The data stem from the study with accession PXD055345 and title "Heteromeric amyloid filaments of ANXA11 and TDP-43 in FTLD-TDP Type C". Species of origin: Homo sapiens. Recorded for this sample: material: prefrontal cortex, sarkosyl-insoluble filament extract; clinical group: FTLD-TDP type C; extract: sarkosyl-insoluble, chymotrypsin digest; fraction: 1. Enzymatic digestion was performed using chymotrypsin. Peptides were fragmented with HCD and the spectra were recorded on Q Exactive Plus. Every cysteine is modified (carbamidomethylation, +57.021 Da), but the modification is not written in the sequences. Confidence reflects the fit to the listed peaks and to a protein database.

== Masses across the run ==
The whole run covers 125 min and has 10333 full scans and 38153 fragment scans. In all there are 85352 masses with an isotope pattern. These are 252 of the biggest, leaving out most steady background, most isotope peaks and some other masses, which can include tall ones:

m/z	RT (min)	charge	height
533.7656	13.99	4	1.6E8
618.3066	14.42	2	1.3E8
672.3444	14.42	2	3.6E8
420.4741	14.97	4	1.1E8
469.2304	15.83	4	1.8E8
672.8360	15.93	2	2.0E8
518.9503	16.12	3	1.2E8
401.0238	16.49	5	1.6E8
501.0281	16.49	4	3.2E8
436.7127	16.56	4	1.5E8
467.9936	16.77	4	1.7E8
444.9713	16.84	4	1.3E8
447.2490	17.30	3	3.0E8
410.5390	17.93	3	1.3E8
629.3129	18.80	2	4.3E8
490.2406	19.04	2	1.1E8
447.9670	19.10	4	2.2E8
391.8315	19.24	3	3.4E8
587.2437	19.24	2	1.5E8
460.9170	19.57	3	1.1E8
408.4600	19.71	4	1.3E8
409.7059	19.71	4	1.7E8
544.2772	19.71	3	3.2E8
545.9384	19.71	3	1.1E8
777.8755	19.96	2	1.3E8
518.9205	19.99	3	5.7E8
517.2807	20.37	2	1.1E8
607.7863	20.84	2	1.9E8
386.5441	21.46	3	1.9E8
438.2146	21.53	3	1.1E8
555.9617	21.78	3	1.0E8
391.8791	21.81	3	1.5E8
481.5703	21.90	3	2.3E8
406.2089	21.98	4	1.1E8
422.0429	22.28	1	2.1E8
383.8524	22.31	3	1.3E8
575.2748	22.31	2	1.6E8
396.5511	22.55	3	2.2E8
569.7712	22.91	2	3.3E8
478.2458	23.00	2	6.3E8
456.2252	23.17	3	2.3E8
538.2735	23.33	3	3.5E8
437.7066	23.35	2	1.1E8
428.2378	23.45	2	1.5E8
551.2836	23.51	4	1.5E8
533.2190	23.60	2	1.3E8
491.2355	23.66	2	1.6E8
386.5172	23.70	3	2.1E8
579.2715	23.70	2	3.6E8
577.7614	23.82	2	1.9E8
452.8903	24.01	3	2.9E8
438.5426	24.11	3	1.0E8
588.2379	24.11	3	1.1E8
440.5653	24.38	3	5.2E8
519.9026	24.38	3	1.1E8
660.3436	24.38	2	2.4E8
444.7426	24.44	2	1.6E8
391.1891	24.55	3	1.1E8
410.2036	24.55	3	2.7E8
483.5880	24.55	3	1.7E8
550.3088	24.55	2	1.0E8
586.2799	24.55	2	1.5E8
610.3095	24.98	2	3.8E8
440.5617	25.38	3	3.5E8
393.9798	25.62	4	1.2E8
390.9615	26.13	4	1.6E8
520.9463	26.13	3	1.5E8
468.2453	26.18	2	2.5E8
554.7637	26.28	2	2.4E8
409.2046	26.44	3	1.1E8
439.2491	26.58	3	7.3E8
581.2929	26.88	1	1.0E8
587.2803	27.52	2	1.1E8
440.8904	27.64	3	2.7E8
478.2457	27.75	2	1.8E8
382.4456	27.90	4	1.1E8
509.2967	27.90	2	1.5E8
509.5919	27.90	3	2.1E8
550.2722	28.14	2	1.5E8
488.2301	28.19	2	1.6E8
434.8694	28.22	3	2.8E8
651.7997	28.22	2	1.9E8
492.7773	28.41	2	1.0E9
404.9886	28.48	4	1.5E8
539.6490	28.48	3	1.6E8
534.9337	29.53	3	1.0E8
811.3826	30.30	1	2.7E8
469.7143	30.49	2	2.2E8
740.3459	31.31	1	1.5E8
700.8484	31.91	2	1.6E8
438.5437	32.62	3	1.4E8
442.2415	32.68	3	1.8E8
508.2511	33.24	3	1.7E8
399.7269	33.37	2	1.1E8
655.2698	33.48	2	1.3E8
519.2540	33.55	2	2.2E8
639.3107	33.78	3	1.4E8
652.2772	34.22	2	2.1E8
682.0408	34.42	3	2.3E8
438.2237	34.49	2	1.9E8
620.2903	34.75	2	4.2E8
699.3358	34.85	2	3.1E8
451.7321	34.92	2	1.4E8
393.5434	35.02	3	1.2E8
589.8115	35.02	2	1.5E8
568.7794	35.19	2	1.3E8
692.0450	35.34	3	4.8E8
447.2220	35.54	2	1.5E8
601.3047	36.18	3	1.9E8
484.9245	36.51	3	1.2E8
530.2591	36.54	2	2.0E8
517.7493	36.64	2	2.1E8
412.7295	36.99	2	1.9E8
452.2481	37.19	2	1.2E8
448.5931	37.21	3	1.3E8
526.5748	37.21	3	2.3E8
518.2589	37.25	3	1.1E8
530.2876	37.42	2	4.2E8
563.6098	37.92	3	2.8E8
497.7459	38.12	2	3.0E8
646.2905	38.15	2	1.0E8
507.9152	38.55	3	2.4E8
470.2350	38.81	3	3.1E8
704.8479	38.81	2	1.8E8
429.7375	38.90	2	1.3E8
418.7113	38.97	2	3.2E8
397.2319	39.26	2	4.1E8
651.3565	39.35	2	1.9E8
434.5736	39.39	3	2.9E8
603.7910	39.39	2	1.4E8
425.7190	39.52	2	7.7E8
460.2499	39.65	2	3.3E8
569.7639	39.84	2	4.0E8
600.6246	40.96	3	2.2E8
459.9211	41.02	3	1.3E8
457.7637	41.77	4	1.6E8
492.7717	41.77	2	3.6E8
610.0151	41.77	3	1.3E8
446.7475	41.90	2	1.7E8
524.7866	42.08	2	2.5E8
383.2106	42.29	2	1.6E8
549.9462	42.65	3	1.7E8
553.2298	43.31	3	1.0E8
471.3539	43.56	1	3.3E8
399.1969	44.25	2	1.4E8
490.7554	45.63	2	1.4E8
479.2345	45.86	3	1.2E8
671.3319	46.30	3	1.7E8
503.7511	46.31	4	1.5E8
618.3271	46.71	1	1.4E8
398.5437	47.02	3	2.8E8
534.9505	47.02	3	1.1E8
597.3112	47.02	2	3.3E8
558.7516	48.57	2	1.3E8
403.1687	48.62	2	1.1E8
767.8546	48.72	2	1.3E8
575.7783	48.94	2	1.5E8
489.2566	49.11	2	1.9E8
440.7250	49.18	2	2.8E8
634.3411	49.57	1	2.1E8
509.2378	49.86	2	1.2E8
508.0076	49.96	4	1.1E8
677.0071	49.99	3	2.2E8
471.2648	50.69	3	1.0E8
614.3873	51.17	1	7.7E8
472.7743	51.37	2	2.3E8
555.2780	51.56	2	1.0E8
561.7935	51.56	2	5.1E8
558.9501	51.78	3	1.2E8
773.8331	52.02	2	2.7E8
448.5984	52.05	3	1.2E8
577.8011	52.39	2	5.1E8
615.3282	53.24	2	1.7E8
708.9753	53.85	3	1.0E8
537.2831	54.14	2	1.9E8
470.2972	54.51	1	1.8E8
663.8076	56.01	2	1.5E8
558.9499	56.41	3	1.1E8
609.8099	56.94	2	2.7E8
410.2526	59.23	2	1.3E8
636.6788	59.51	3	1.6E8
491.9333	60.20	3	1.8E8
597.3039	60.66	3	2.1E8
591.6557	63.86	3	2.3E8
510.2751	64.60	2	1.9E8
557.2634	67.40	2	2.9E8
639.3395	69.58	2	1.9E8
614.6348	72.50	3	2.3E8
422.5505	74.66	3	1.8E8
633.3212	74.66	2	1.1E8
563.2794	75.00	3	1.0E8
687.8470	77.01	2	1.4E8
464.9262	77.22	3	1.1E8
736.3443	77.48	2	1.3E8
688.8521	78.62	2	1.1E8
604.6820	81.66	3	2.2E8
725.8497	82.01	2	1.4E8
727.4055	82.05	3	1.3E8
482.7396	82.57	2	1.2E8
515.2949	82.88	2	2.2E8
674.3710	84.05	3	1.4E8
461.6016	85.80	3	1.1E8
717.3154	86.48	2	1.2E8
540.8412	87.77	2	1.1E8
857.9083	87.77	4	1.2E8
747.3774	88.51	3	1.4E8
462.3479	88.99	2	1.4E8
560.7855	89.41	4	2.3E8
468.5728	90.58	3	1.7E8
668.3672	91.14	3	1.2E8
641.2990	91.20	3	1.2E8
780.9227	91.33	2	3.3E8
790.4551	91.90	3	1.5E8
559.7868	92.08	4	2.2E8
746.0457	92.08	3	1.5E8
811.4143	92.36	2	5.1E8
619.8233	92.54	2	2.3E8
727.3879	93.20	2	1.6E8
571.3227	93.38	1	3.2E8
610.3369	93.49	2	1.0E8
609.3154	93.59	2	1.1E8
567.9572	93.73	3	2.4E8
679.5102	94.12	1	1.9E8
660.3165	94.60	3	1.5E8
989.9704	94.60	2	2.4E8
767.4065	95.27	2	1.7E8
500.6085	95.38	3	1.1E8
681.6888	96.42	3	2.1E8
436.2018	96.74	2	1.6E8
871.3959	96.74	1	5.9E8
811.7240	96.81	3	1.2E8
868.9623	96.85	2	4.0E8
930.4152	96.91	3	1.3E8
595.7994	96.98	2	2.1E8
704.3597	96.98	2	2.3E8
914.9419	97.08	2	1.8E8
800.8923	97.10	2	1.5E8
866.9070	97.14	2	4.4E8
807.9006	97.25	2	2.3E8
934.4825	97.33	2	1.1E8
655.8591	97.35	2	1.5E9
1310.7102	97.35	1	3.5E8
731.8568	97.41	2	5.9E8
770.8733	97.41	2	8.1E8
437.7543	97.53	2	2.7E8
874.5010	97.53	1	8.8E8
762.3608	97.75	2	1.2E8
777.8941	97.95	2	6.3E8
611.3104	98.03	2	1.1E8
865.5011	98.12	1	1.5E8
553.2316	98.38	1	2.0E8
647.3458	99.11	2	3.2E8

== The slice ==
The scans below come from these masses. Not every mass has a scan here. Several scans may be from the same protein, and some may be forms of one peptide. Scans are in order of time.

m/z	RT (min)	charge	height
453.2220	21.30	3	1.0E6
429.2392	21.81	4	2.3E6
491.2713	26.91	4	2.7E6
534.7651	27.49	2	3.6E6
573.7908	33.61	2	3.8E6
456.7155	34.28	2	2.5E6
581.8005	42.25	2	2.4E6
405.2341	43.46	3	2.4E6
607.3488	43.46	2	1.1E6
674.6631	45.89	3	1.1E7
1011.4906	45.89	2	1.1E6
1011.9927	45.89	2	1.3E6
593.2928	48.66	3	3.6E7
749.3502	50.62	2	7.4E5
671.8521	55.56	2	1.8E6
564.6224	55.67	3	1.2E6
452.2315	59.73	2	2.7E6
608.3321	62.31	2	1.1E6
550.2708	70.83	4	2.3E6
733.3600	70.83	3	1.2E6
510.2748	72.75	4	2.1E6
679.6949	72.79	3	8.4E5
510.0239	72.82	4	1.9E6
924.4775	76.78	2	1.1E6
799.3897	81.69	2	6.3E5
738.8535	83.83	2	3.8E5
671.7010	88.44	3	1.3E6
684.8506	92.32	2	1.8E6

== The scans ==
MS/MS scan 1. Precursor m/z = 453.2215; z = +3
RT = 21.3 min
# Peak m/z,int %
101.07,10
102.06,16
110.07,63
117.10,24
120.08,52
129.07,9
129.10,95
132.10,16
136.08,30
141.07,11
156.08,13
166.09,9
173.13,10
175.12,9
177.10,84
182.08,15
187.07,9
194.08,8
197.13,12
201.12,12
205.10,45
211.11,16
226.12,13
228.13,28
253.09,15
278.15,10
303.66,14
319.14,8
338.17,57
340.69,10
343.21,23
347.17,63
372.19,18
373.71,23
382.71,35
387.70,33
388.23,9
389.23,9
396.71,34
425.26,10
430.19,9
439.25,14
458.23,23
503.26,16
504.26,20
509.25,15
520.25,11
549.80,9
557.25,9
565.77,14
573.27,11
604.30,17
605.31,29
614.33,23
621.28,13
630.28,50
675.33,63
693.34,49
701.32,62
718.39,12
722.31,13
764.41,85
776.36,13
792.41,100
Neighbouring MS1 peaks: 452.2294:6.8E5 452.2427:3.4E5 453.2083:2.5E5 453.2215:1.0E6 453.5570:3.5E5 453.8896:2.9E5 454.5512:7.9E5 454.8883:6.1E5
Peptide: VQISAHSDQNKM
Estimated confidence: fairly confident
From: Rho GTPase-activating protein 1 (ARHGAP1, Q07960)
Explained peaks:
imm(Q) 101.07
imm(H) 110.07
b2-NH3 211.11
b2 228.13
y2 278.15
y7^2 430.19
y4 520.25
y10-NH3^2 557.25
y10^2 565.77
y11-NH3^2 621.28
y6 722.31

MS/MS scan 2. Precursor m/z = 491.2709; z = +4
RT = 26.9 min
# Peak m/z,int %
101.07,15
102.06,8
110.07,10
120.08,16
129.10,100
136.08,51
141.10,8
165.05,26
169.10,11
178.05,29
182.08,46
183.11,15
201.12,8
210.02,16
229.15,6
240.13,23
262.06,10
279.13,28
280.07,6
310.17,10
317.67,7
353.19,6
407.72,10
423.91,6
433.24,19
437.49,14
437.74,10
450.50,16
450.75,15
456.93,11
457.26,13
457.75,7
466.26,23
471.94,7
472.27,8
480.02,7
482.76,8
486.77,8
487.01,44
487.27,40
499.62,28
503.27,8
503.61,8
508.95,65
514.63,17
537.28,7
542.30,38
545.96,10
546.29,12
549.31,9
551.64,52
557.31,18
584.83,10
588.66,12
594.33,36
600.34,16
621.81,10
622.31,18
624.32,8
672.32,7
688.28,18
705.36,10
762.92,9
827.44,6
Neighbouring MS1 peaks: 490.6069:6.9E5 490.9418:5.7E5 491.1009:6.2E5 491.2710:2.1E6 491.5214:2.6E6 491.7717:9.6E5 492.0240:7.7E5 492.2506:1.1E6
Peptide: RRSANTQVVREVQQKY
Estimated confidence: fairly confident
From: Rho GTPase-activating protein 1 (ARHGAP1, Q07960)
Explained peaks:
imm(Q) 101.07
imm(E) 102.06
imm(Y) 136.08
y1 182.08
y2 310.17
b7^2 407.72
b11^3 433.24
b12^3 466.26
precursor-H2O^4 486.77
precursor-NH3^4 487.01
precursor-NH3^4+i 487.27
b13^3 508.95
b14^3 551.64
b10^2 584.83
b15^3 594.33
b13^2 762.92

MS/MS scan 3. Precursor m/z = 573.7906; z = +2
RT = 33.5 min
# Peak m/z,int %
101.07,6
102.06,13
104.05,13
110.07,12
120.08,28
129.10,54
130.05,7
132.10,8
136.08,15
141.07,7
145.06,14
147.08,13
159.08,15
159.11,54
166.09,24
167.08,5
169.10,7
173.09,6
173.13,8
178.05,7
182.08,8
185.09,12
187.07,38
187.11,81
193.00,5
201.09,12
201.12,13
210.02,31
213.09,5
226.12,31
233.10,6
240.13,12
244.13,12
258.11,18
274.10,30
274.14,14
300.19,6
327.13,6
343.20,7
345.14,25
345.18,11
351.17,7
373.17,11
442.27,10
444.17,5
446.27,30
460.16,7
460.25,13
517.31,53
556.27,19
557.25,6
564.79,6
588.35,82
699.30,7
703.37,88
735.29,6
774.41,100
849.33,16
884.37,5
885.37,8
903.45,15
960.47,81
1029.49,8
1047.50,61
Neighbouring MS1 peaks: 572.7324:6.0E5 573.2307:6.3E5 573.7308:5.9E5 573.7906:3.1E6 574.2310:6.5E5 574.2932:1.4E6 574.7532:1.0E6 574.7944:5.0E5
Peptide: VSGEADAASRAL
Estimated confidence: confident
From: Protein phosphatase 1F (PPM1F, P49593)
Explained peaks:
imm(E) 102.06
y1 132.10
int AS-H2O 141.07
int SG 145.06
int AS 159.08
a2 159.11
b2-H2O 169.10
int EA-CO 173.09
int GE 187.07
b2 187.11
int EA 201.09
b3-H2O 226.12
b3 244.13
int GEA 258.11
int SGE 274.10
int SGEA 345.14
a4 345.18
b4 373.17
y4 446.27
y5 517.31
precursor-H2O^2 564.79
y6 588.35
y7 703.37
y8 774.41
y9 903.45
y10 960.47
y11-H2O 1029.49
y11 1047.50

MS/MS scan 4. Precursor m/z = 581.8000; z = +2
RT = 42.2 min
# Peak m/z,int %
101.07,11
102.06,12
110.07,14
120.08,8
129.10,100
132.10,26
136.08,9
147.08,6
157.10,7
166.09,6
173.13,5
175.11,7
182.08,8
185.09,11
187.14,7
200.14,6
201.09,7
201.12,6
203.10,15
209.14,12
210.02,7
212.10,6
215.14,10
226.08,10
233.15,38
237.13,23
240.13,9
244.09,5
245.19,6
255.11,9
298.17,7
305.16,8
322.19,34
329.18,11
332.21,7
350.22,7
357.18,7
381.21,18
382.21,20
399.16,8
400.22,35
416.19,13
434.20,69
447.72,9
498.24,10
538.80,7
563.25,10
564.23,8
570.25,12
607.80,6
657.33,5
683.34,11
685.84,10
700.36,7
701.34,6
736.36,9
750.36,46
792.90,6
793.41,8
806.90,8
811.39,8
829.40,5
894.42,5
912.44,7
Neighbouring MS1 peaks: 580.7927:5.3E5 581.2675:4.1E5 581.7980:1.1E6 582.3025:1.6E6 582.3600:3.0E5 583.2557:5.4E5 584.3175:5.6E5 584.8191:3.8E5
Peptide: ENTKDLQTTL
Estimated confidence: confident
From: Cytosolic carboxypeptidase 1 (AGTPBP1, Q9UPW5)
Explained peaks:
imm(Q) 101.07
a1 102.06
y1 132.10
y2-H2O 215.14
b2-H2O 226.08
y2 233.15
b2 244.09
b5-H2O 570.25
b6-H2O 683.34
b6 701.34
b7-H2O 811.39
b7 829.40
b8-H2O 912.44

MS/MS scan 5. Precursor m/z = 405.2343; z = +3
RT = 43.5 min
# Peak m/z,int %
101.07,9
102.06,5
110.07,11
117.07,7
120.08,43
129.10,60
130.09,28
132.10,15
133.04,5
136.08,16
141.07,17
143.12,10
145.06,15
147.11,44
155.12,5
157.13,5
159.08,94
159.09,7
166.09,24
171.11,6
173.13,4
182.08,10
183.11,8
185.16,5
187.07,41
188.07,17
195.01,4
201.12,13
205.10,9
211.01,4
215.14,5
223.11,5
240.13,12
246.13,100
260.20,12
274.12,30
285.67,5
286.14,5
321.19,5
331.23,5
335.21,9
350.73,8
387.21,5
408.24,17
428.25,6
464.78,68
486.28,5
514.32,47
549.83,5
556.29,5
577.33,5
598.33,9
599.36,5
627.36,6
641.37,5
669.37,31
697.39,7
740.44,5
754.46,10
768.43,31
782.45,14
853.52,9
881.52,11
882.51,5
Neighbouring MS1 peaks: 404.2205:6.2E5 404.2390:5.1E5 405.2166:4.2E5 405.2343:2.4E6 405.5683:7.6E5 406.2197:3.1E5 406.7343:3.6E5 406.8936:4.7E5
Peptide: DAVLDRNVAIK
Estimated confidence: confident
From: Mitogen-activated protein kinase 10 (MAPK10, P53779)
Explained peaks:
y1-H2O 129.10
y1-NH3 130.09
y1 147.11
a2 159.08
b2 187.07
y2 260.20
b3 286.14
y3 331.23
y6^2 350.73
y7^2 408.24
y8^2 464.78
y9^2 514.32
y10^2 549.83

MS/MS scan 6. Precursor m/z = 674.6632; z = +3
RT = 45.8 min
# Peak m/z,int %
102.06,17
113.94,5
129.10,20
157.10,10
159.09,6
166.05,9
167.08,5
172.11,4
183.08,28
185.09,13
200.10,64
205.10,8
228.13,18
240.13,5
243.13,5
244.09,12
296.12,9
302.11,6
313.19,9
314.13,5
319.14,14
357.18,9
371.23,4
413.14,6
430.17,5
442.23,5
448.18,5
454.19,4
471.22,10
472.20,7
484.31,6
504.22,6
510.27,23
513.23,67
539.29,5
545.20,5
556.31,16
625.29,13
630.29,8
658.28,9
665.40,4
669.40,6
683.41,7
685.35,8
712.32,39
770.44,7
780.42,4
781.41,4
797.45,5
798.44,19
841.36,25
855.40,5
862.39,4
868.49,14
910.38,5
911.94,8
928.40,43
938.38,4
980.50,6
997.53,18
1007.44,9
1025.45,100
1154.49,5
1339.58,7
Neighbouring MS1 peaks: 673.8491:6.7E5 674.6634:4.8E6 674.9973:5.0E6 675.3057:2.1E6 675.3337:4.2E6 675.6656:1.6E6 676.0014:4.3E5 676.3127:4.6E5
Peptide: AQLEKINAEPSESDTARY
Estimated confidence: confident
From: Cytosolic carboxypeptidase 1 (AGTPBP1, Q9UPW5)
Explained peaks:
imm(E) 102.06
int PS-CO 157.10
int PS-H2O 167.08
a2 172.11
b2-NH3 183.08
int PS 185.09
b2 200.10
int IN 228.13
int LE 243.13
int EPS-H2O 296.12
b3 313.19
int EPS 314.13
int LEK 371.23
b4 442.23
int LEKI 484.31
y9-H2O^2 504.22
y4 510.27
y9^2 513.23
b10-NH3^2 539.29
y5 625.29
b6-H2O 665.40
b6 683.41
y6 712.32
b7-NH3 780.42
b7 797.45
y7 841.36
y15^2 855.40
b8 868.49
y8-H2O 910.38
y16^2 911.94
y8 928.40
b9-NH3 980.50
b9 997.53
y9-H2O 1007.44
y9 1025.45
y10 1154.49
y12 1339.58

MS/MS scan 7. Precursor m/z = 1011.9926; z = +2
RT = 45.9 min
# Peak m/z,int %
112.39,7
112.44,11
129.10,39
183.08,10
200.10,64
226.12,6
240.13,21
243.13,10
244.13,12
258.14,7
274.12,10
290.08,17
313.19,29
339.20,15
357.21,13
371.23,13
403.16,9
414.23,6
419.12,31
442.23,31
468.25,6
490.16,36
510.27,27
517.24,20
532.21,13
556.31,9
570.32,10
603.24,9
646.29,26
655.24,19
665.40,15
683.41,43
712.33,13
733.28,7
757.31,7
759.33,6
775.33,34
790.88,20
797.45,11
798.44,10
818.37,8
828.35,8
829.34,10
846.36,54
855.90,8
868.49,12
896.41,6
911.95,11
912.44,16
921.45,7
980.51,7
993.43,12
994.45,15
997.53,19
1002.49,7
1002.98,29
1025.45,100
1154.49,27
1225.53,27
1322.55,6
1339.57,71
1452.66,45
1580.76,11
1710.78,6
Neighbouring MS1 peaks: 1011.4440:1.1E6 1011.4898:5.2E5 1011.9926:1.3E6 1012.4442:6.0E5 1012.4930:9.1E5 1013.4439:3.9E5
Peptide: AQLEKINAEPSESDTARY selected as M+1
Estimated confidence: confident
From: Cytosolic carboxypeptidase 1 (AGTPBP1, Q9UPW5)
Explained peaks:
b2-NH3 183.08
b2 200.10
int EK-H2O 240.13
int LE 243.13
int EK 258.14
b3 313.19
int LEK 371.23
a4 414.23
b4 442.23
y4 510.27
b5 570.32
b6-H2O 665.40
b6 683.41
y6 712.33
y14^2 790.88
b7 797.45
b8 868.49
y16^2 911.95
b17-NH3^2 912.44
b9-NH3 980.51
b9 997.53
precursor-H2O^2 1002.49
precursor-NH3^2 1002.98
y9 1025.45
y10 1154.49
y11 1225.53
y12-NH3 1322.55
y12 1339.57
y13 1452.66
y14 1580.76

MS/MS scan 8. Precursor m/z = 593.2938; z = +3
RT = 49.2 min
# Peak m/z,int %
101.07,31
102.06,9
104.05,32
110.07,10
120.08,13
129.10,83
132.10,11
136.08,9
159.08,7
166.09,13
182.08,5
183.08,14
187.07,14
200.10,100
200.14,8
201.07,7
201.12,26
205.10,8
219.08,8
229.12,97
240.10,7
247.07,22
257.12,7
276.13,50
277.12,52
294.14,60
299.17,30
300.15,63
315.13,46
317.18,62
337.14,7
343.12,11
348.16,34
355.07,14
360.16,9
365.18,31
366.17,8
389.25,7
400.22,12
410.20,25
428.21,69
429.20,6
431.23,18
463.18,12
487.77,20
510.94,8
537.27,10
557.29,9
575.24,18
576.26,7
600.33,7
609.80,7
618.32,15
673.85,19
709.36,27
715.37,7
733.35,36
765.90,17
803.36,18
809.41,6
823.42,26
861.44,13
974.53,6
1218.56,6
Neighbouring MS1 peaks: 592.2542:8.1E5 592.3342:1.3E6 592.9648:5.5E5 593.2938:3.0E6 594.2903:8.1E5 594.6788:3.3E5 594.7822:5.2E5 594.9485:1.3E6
Peptide: MDLAKEDIKDNDRTL selected as M+1
Estimated confidence: fairly confident
From: Cytosolic carboxypeptidase 1 (AGTPBP1, Q9UPW5)
Explained peaks:
imm(E) 102.06
imm(M) 104.05
y1 132.10
a2 219.08
b2 247.07
int DLA 300.15
b3 360.16
y3 389.25
y7^2 431.23
y8^2 487.77
y13^3 510.94
y10^2 609.80
y5 618.32
y11^2 673.85
y12^2 709.36
y6 733.35
y13^2 765.90
b7 803.36
y14^2 823.42
y7 861.44
y8 974.53

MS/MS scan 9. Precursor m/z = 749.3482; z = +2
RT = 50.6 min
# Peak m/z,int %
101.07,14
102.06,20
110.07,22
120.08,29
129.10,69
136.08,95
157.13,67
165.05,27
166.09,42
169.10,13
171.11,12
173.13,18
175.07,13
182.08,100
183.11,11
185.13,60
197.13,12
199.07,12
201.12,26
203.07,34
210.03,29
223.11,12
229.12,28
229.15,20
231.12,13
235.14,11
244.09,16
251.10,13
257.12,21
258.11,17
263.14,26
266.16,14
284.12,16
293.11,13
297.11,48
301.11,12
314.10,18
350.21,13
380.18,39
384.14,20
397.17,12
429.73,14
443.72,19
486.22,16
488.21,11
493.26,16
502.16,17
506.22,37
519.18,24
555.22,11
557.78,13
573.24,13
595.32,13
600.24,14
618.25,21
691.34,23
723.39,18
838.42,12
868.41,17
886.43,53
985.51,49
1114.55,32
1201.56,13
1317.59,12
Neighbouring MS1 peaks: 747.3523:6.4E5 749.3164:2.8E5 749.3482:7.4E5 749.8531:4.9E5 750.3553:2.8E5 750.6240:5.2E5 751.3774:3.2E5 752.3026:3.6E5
Peptide: KHTLDQYVESDY
Estimated confidence: confident
From: Rho GTPase-activating protein 1 (ARHGAP1, Q07960)
Explained peaks:
imm(Q) 101.07
imm(E) 102.06
imm(H) 110.07
imm(Y) 136.08
y1 182.08
b2 266.16
y2 297.11
y3 384.14
b7^2 443.72
b8^2 493.26
int DQYV 506.22
b9^2 557.78
b5 595.32
b6 723.39
b7 886.43
b8 985.51
b9 1114.55

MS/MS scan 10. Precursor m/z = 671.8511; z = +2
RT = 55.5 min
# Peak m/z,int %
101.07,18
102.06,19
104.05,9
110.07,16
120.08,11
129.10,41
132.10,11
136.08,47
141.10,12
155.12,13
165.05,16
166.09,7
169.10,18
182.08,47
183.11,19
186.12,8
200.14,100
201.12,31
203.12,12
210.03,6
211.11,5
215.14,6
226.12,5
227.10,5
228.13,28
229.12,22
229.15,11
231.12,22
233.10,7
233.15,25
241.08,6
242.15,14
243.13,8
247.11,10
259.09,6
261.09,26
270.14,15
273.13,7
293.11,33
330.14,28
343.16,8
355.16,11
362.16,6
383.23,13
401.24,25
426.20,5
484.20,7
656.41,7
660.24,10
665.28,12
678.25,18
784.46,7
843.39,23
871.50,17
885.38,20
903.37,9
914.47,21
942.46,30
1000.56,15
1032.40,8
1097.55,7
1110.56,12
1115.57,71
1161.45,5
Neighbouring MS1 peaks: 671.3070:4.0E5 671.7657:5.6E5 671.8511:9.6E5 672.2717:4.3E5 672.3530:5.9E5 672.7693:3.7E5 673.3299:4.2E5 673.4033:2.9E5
Peptide: NIDESQRVPATL
Estimated confidence: confident
From: Rho GTPase-activating protein 1 (ARHGAP1, Q07960)
Explained peaks:
imm(Q) 101.07
imm(E) 102.06
y1 132.10
a2 200.14
b2-NH3 211.11
y2-H2O 215.14
b2 228.13
y2 233.15
int PAT 270.14
b3 343.16
y4-H2O 383.23
y4 401.24
y6 656.41
b7 843.39
y8 871.50
a8 914.47
b8 942.46
y10-H2O 1097.55
b10 1110.56
y10 1115.57

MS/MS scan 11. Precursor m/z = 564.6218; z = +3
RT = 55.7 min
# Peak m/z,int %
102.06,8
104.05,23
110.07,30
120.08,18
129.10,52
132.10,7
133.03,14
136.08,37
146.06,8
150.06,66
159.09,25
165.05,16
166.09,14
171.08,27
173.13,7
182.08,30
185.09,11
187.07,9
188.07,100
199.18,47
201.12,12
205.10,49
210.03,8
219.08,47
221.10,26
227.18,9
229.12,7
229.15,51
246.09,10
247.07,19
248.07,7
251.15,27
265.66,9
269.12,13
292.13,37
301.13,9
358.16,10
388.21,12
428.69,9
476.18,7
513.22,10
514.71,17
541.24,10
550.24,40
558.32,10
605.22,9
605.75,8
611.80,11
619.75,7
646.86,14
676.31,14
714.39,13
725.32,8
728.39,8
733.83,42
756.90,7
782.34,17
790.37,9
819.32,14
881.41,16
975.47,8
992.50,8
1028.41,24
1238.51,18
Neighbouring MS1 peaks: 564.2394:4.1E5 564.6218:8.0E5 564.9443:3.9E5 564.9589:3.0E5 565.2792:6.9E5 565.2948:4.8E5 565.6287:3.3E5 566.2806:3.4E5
Peptide: LHHGLTSDNKPSLSW
Estimated confidence: fairly confident
From: Rho GTPase-activating protein 1 (ARHGAP1, Q07960)
Explained peaks:
imm(H) 110.07
imm(W) 159.09
y1 205.10
b2 251.15
y2 292.13
b3 388.21
b5 558.32
b9 975.47

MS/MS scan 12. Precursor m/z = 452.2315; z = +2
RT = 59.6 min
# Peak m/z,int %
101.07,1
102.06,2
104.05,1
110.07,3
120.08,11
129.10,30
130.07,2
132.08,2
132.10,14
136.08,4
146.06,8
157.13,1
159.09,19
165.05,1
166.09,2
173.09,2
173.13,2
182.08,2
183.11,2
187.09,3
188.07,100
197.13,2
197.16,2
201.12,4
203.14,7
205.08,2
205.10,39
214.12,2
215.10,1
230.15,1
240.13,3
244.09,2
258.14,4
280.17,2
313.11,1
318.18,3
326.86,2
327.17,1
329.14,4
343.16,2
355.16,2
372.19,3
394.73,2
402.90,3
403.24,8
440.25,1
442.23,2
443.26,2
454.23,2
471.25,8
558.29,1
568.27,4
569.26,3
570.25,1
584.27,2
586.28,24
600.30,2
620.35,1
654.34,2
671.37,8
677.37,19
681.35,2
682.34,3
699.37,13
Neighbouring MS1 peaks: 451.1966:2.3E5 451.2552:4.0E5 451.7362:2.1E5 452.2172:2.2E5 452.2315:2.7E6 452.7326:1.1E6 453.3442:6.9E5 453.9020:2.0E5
Peptide: KENVDIW
Estimated confidence: leaning
Other candidates: KENVDLW (doubtful)
From: Mitogen-activated protein kinase 10 (MAPK10, P53779) (or a close relative)
Explained peaks under the best match:
imm(E) 102.06
imm(W) 159.09
y1-H2O 187.09
y1 205.10
a2 230.15
b2-H2O 240.13
b2 258.14
y2 318.18
int NVD 329.14
int ENV 343.16
b3-NH3 355.16
b3 372.19
int NVDI 442.23
a4 443.26
b4-NH3 454.23
b4 471.25
a5 558.29
b5-H2O 568.27
b5-NH3 569.26
b5 586.28
a6 671.37
b6-H2O 681.35
b6-NH3 682.34
b6 699.37

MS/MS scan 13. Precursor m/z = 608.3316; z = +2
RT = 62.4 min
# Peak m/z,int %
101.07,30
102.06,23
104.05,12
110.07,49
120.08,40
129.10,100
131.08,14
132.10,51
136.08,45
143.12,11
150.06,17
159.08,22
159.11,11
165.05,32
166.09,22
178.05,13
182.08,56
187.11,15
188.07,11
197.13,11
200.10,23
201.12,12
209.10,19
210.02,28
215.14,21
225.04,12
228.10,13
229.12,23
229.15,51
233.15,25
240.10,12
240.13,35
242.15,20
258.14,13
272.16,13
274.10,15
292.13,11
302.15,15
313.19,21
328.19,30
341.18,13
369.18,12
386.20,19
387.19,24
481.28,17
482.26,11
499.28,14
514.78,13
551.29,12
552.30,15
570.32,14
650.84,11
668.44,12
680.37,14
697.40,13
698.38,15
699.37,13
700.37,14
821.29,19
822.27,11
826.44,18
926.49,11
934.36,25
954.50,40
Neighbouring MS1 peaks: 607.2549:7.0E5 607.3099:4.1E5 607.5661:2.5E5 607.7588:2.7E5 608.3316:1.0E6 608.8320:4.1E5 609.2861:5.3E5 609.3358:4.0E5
Peptide: EKQLAQIDGTL
Estimated confidence: confident
From: Charged multivesicular body protein 4b (CHMP4B, Q9H444) (or a close relative)
Explained peaks:
imm(Q) 101.07
a1 102.06
y1 132.10
y2-H2O 215.14
y2 233.15
b2-H2O 240.13
b2 258.14
y3-H2O 272.16
int DGT 274.10
int QLA 313.19
b6-NH3^2 341.18
b3-NH3 369.18
b3 386.20
y4-H2O 387.19
b4-H2O 481.28
b4-NH3 482.26
b4 499.28
b5-H2O 552.30
b5 570.32
b6-H2O 680.37
b6 698.38
y7-H2O 699.37
b8 926.49

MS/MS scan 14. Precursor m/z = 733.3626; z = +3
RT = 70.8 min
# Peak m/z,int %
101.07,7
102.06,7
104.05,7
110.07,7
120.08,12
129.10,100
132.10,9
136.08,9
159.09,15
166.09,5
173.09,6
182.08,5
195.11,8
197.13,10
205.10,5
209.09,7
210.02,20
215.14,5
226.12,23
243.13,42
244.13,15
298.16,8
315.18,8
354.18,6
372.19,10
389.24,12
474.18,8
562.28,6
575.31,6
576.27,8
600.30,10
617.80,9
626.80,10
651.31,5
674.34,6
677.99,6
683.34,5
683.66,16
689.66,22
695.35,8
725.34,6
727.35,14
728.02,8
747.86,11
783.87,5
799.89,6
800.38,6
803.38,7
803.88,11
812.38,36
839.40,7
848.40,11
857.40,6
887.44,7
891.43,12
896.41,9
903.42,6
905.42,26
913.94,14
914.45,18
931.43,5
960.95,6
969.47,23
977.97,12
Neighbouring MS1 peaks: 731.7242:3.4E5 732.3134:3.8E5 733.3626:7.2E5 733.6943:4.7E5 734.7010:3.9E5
Peptide: DKQLDEREHTIEEWKEL
Estimated confidence: confident
From: Mitogen-activated protein kinase 10 (MAPK10, P53779) (or a close relative)
Explained peaks:
imm(Q) 101.07
imm(E) 102.06
imm(H) 110.07
y1 132.10
imm(W) 159.09
int TI-H2O 197.13
int TI 215.14
b2-H2O 226.12
y2-H2O 243.13
b2 244.13
int WK 315.18
b3-H2O 354.18
b3 372.19
y3 389.24
y4 575.31
b5 600.30
b10-H2O^2 617.80
b10^2 626.80
b11-H2O^2 674.34
b11^2 683.34
precursor-H2O^3 727.35
b12^2 747.86
y12^2 799.89
b13-H2O^2 803.38
b13-H2O^2+i 803.88
b13^2 812.38
y13-H2O^2 848.40
y13^2 857.40
b14-H2O^2 896.41
b14^2 905.42
y14^2 913.94
y14^2+i 914.45
b15-NH3^2 960.95
b15^2 969.47
y15^2 977.97

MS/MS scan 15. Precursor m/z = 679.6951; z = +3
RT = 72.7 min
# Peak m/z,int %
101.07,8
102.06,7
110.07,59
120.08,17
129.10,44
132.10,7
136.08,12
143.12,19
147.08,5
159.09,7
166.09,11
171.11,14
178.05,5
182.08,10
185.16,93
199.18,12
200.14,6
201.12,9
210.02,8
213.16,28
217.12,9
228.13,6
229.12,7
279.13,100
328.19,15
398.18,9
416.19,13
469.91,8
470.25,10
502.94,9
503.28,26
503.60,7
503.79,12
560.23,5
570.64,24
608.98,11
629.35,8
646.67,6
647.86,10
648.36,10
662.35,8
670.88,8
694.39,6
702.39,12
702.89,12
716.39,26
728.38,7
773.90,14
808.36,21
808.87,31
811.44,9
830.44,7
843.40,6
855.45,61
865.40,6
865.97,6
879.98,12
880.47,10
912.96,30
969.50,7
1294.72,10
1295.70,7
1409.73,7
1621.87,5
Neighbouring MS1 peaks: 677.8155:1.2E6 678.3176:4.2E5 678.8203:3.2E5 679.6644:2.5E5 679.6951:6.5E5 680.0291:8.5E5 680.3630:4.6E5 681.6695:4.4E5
Peptide: VIDPAKRISVDDALQHPY
Estimated confidence: fairly confident
From: Mitogen-activated protein kinase 10 (MAPK10, P53779)
Explained peaks:
imm(Q) 101.07
imm(H) 110.07
imm(Y) 136.08
y1 182.08
a2 185.16
int AK 200.14
int IS 201.12
b2 213.16
int ID 229.12
y2 279.13
b3 328.19
y3-H2O 398.18
y3 416.19
y15^3 570.64
y16^3 608.98
y17^3 646.67
y6 728.38
b15^2 811.44
y7 843.40
y15^2 855.45
b16^2 879.98
y16^2 912.96
y17^2 969.50

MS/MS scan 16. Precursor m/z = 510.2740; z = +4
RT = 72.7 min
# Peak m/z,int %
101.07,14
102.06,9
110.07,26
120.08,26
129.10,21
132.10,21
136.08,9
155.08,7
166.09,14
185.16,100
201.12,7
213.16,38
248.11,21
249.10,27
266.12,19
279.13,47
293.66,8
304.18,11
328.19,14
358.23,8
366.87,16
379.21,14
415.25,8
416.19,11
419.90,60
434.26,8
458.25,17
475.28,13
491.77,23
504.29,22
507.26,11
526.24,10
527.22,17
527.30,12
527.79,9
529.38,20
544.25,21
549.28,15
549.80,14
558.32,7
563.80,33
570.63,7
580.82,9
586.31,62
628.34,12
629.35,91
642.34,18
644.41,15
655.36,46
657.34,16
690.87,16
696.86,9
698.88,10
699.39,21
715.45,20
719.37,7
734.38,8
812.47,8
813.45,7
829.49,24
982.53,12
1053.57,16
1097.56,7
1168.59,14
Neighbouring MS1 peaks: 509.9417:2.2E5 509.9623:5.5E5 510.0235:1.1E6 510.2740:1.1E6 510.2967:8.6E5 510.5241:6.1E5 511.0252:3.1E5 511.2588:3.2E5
Peptide: VIDPAKRISVDDALQHPY selected as M+1
Estimated confidence: fairly confident
From: Mitogen-activated protein kinase 10 (MAPK10, P53779)
Explained peaks:
imm(Q) 101.07
imm(H) 110.07
imm(Y) 136.08
a2 185.16
b2 213.16
y2 279.13
b6-NH3^2 304.18
b3 328.19
int LQH 379.21
y3 416.19
y4-H2O 526.24
y4-NH3 527.22
y4 544.25
y15^3 570.63
b12^2 655.36
y5 657.34
b13^2 690.87

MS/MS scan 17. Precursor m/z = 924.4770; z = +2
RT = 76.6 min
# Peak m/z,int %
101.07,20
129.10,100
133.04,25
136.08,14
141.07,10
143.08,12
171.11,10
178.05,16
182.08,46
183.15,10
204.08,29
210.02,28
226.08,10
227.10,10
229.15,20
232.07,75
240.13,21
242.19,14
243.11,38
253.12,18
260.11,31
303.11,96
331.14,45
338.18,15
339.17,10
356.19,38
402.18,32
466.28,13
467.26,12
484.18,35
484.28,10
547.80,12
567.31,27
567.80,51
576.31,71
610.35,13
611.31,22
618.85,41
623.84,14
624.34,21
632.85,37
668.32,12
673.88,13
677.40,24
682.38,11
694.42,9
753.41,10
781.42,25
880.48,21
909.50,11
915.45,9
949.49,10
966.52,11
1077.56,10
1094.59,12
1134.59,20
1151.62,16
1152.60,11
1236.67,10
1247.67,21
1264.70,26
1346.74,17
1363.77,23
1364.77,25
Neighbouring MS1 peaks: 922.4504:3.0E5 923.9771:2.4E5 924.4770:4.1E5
Peptide: QNLKPIGSGAQGIVCAAY selected as M+1
Estimated confidence: confident
From: Mitogen-activated protein kinase 10 (MAPK10, P53779) (or a close relative)
Explained peaks:
a1 101.07
imm(C(cam)) 133.04
imm(Y) 136.08
int AA 143.08
int IG 171.11
y1 182.08
int CA-CO 204.08
b2-NH3 226.08
int CA 232.07
int LK 242.19
b2 243.11
y2 253.12
int VC 260.11
int CAA 303.11
int VCA 331.14
b3-H2O 338.18
b3-NH3 339.17
b3 356.19
int VCAA 402.18
b4-H2O 466.28
b4-NH3 467.26
y4 484.18
b4 484.28
b11^2 547.80
b12-H2O^2 567.31
b12-NH3^2 567.80
b12^2 576.31
b13-H2O^2 623.84
b13-NH3^2 624.34
b13^2 632.85
b14-NH3^2 673.88
b6-NH3 677.40
b14^2 682.38
b6 694.42
b11-NH3 1077.56
b11 1094.59
b12-NH3 1134.59
b12 1151.62
b13-NH3 1247.67
b13 1264.70
b14-NH3 1346.74
b14 1363.77
b14+i 1364.77

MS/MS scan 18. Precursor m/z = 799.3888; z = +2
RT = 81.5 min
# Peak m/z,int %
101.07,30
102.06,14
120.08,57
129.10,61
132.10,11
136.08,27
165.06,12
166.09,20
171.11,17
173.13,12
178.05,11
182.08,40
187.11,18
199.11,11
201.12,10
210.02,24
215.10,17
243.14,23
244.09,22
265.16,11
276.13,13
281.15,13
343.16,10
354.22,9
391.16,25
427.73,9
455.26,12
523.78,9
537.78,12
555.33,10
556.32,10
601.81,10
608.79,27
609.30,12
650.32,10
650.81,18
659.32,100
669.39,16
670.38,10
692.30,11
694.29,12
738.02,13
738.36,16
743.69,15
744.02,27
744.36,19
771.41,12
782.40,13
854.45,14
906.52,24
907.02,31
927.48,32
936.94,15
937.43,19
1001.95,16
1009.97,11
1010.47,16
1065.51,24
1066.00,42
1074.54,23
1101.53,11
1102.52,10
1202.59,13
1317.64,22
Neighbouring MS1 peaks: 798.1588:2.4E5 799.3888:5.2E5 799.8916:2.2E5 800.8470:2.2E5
Peptide: TPQKTLEEFQDVY
Estimated confidence: confident
From: Mitogen-activated protein kinase 10 (MAPK10, P53779) (or a close relative)
Explained peaks:
imm(Q) 101.07
imm(E) 102.06
imm(F) 120.08
imm(Y) 136.08
a2 171.11
y1 182.08
b2 199.11
y2 281.15
int PQK 354.22
int FQD 391.16
b4 455.26
b9^2 537.78
b5 556.32
b10^2 601.81
b11-H2O^2 650.32
b11-NH3^2 650.81
b11^2 659.32
b6 669.39
b8 927.48
b9 1074.54
b10 1202.59
b11 1317.64

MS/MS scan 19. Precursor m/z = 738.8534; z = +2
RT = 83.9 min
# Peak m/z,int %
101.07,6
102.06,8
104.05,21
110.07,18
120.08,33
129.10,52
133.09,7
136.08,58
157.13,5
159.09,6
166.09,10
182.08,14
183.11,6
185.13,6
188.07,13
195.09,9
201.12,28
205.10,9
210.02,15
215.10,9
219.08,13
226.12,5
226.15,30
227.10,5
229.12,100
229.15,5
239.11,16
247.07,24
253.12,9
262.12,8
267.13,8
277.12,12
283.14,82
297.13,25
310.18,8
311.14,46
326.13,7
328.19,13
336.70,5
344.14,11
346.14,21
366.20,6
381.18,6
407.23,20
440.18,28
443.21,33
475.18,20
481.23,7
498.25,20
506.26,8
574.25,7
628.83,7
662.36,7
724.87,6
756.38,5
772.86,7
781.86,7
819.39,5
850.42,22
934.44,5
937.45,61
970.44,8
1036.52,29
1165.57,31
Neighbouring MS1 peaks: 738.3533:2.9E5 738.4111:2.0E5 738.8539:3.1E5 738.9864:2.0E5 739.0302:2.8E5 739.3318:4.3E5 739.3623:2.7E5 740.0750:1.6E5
Peptide: YFEVSGMRPGVAY selected as M+1
Estimated confidence: confident
From: Cytosolic carboxypeptidase 1 (AGTPBP1, Q9UPW5)
Explained peaks:
imm(E) 102.06
imm(M) 104.05
imm(F) 120.08
imm(Y) 136.08
y1 182.08
int EV-CO 201.12
int EV 229.12
y2 253.12
int FE 277.12
a2 283.14
b2 311.14
b3 440.18
y5 506.26
y6 662.36
y8 850.42
y9 937.45
b8 970.44
y10 1036.52
y11 1165.57

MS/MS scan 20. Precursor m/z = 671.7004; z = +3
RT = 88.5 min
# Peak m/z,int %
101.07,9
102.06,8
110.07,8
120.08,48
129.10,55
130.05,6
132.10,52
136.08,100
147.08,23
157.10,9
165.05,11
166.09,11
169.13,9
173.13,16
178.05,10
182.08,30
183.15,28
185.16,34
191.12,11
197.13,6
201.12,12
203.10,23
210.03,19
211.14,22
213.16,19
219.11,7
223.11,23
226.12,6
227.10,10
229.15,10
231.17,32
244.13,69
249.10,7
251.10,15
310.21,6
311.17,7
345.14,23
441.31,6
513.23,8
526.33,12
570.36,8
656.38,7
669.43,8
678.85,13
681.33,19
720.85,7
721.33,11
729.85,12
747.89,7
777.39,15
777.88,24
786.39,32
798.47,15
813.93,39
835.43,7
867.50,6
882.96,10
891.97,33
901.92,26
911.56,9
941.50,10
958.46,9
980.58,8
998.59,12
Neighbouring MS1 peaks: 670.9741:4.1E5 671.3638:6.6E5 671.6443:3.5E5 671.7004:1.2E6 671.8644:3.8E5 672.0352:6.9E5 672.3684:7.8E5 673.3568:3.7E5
Peptide: QHLQEKNPEQEPIPIVL selected as M+1
Estimated confidence: fairly confident
From: Rho GTPase-activating protein 1 (ARHGAP1, Q07960)
Explained peaks:
a1 101.07
imm(E) 102.06
imm(H) 110.07
y1 132.10
y2-H2O 213.16
y2 231.17
b2-NH3 249.10
int PIV 310.21
y4 441.31
b11^2 681.33
b12-H2O^2 720.85
b12-NH3^2 721.33
b12^2 729.85
b13-H2O^2 777.39
b13-NH3^2 777.88
b13^2 786.39

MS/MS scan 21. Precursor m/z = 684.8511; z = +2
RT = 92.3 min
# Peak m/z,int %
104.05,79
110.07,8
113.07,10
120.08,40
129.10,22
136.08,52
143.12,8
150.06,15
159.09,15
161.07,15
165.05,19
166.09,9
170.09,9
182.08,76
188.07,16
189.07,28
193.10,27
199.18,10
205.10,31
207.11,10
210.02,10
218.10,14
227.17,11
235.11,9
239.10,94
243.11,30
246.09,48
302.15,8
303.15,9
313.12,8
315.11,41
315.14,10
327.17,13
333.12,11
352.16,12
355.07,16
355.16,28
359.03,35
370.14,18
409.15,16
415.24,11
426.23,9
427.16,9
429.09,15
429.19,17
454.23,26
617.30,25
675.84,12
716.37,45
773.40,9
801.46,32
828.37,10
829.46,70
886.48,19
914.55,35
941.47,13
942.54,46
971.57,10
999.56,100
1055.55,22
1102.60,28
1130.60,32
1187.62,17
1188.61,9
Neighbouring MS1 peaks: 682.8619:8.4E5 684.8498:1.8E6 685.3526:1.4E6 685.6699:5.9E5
Peptide: YRAPEVILGMGY
Estimated confidence: confident
From: Mitogen-activated protein kinase 10 (MAPK10, P53779) (or a close relative)
Explained peaks:
imm(M) 104.05
imm(Y) 136.08
int GM-CO 161.07
y1 182.08
int GM 189.07
int IL-CO 199.18
int IL 227.17
y2 239.10
int GMG 246.09
int LGM 302.15
b2-NH3 303.15
y3 370.14
y4-H2O 409.15
int ILGM 415.24
y4 427.16
b5 617.30
precursor-H2O^2 675.84
b6 716.37
a7 801.46
b7 829.46
a8 914.55
b8 942.54
a9 971.57
b9 999.56
a10 1102.60
b10 1130.60
b11 1187.62
y11-NH3 1188.61

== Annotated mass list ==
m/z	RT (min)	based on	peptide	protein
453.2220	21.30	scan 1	VQISAHSDQNKM	ARHGAP1
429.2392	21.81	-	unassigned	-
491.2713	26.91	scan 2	RRSANTQVVREVQQKY	ARHGAP1
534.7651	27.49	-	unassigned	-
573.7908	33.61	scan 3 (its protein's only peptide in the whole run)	VSGEADAASRAL	PPM1F (rests on one peptide)
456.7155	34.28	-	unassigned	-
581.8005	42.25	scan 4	ENTKDLQTTL	AGTPBP1
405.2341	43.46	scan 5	DAVLDRNVAIK	MAPK10
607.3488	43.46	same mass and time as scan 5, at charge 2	DAVLDRNVAIK	MAPK10
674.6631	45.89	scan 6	AQLEKINAEPSESDTARY	AGTPBP1
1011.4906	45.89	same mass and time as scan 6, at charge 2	AQLEKINAEPSESDTARY	AGTPBP1
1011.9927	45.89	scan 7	AQLEKINAEPSESDTARY selected as M+1	AGTPBP1
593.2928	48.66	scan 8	MDLAKEDIKDNDRTL selected as M+1	AGTPBP1
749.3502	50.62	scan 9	KHTLDQYVESDY	ARHGAP1
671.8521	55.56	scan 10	NIDESQRVPATL	ARHGAP1
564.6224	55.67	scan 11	LHHGLTSDNKPSLSW	ARHGAP1
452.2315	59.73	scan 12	KENVDIW (I or L uncertain)	MAPK10 (or a close relative)
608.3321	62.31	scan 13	EKQLAQIDGTL	CHMP4B (or a close relative)
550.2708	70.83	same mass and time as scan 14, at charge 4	DKQLDEREHTIEEWKEL	MAPK10 (or a close relative)
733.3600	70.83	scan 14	DKQLDEREHTIEEWKEL	MAPK10 (or a close relative)
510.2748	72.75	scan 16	VIDPAKRISVDDALQHPY selected as M+1	MAPK10
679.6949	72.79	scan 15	VIDPAKRISVDDALQHPY	MAPK10
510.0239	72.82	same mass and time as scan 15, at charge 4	VIDPAKRISVDDALQHPY	MAPK10
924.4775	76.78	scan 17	QNLKPIGSGAQGIVCAAY selected as M+1	MAPK10 (or a close relative)
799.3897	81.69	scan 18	TPQKTLEEFQDVY	MAPK10 (or a close relative)
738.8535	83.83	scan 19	YFEVSGMRPGVAY selected as M+1	AGTPBP1
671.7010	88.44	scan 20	QHLQEKNPEQEPIPIVL selected as M+1	ARHGAP1
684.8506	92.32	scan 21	YRAPEVILGMGY	MAPK10 (or a close relative)

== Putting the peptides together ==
- Scans 1, 2, 9, 10, 11 and 20: 6 peptides of Rho GTPase-activating protein 1 (ARHGAP1, Q07960). These scans cover residues 109-120, 125-139, 247-263, 282-297, 343-354 and 376-387 of its 439 residues.
- Scans 4, 6, 7, 8 and 19: 4 peptides of Cytosolic carboxypeptidase 1 (AGTPBP1, Q9UPW5). These scans cover residues 23-40, 75-84, 495-509 and 750-762 of its 1226 residues.
- Scans 5, 12, 14, 15, 16, 17, 18 and 21: 7 peptides of Mitogen-activated protein kinase 10 (MAPK10, P53779). These scans cover residues 65-93, 131-143, 229-247, 341-358 and 377-393 of its 464 residues. 5 of the peptides could also come from a close relative.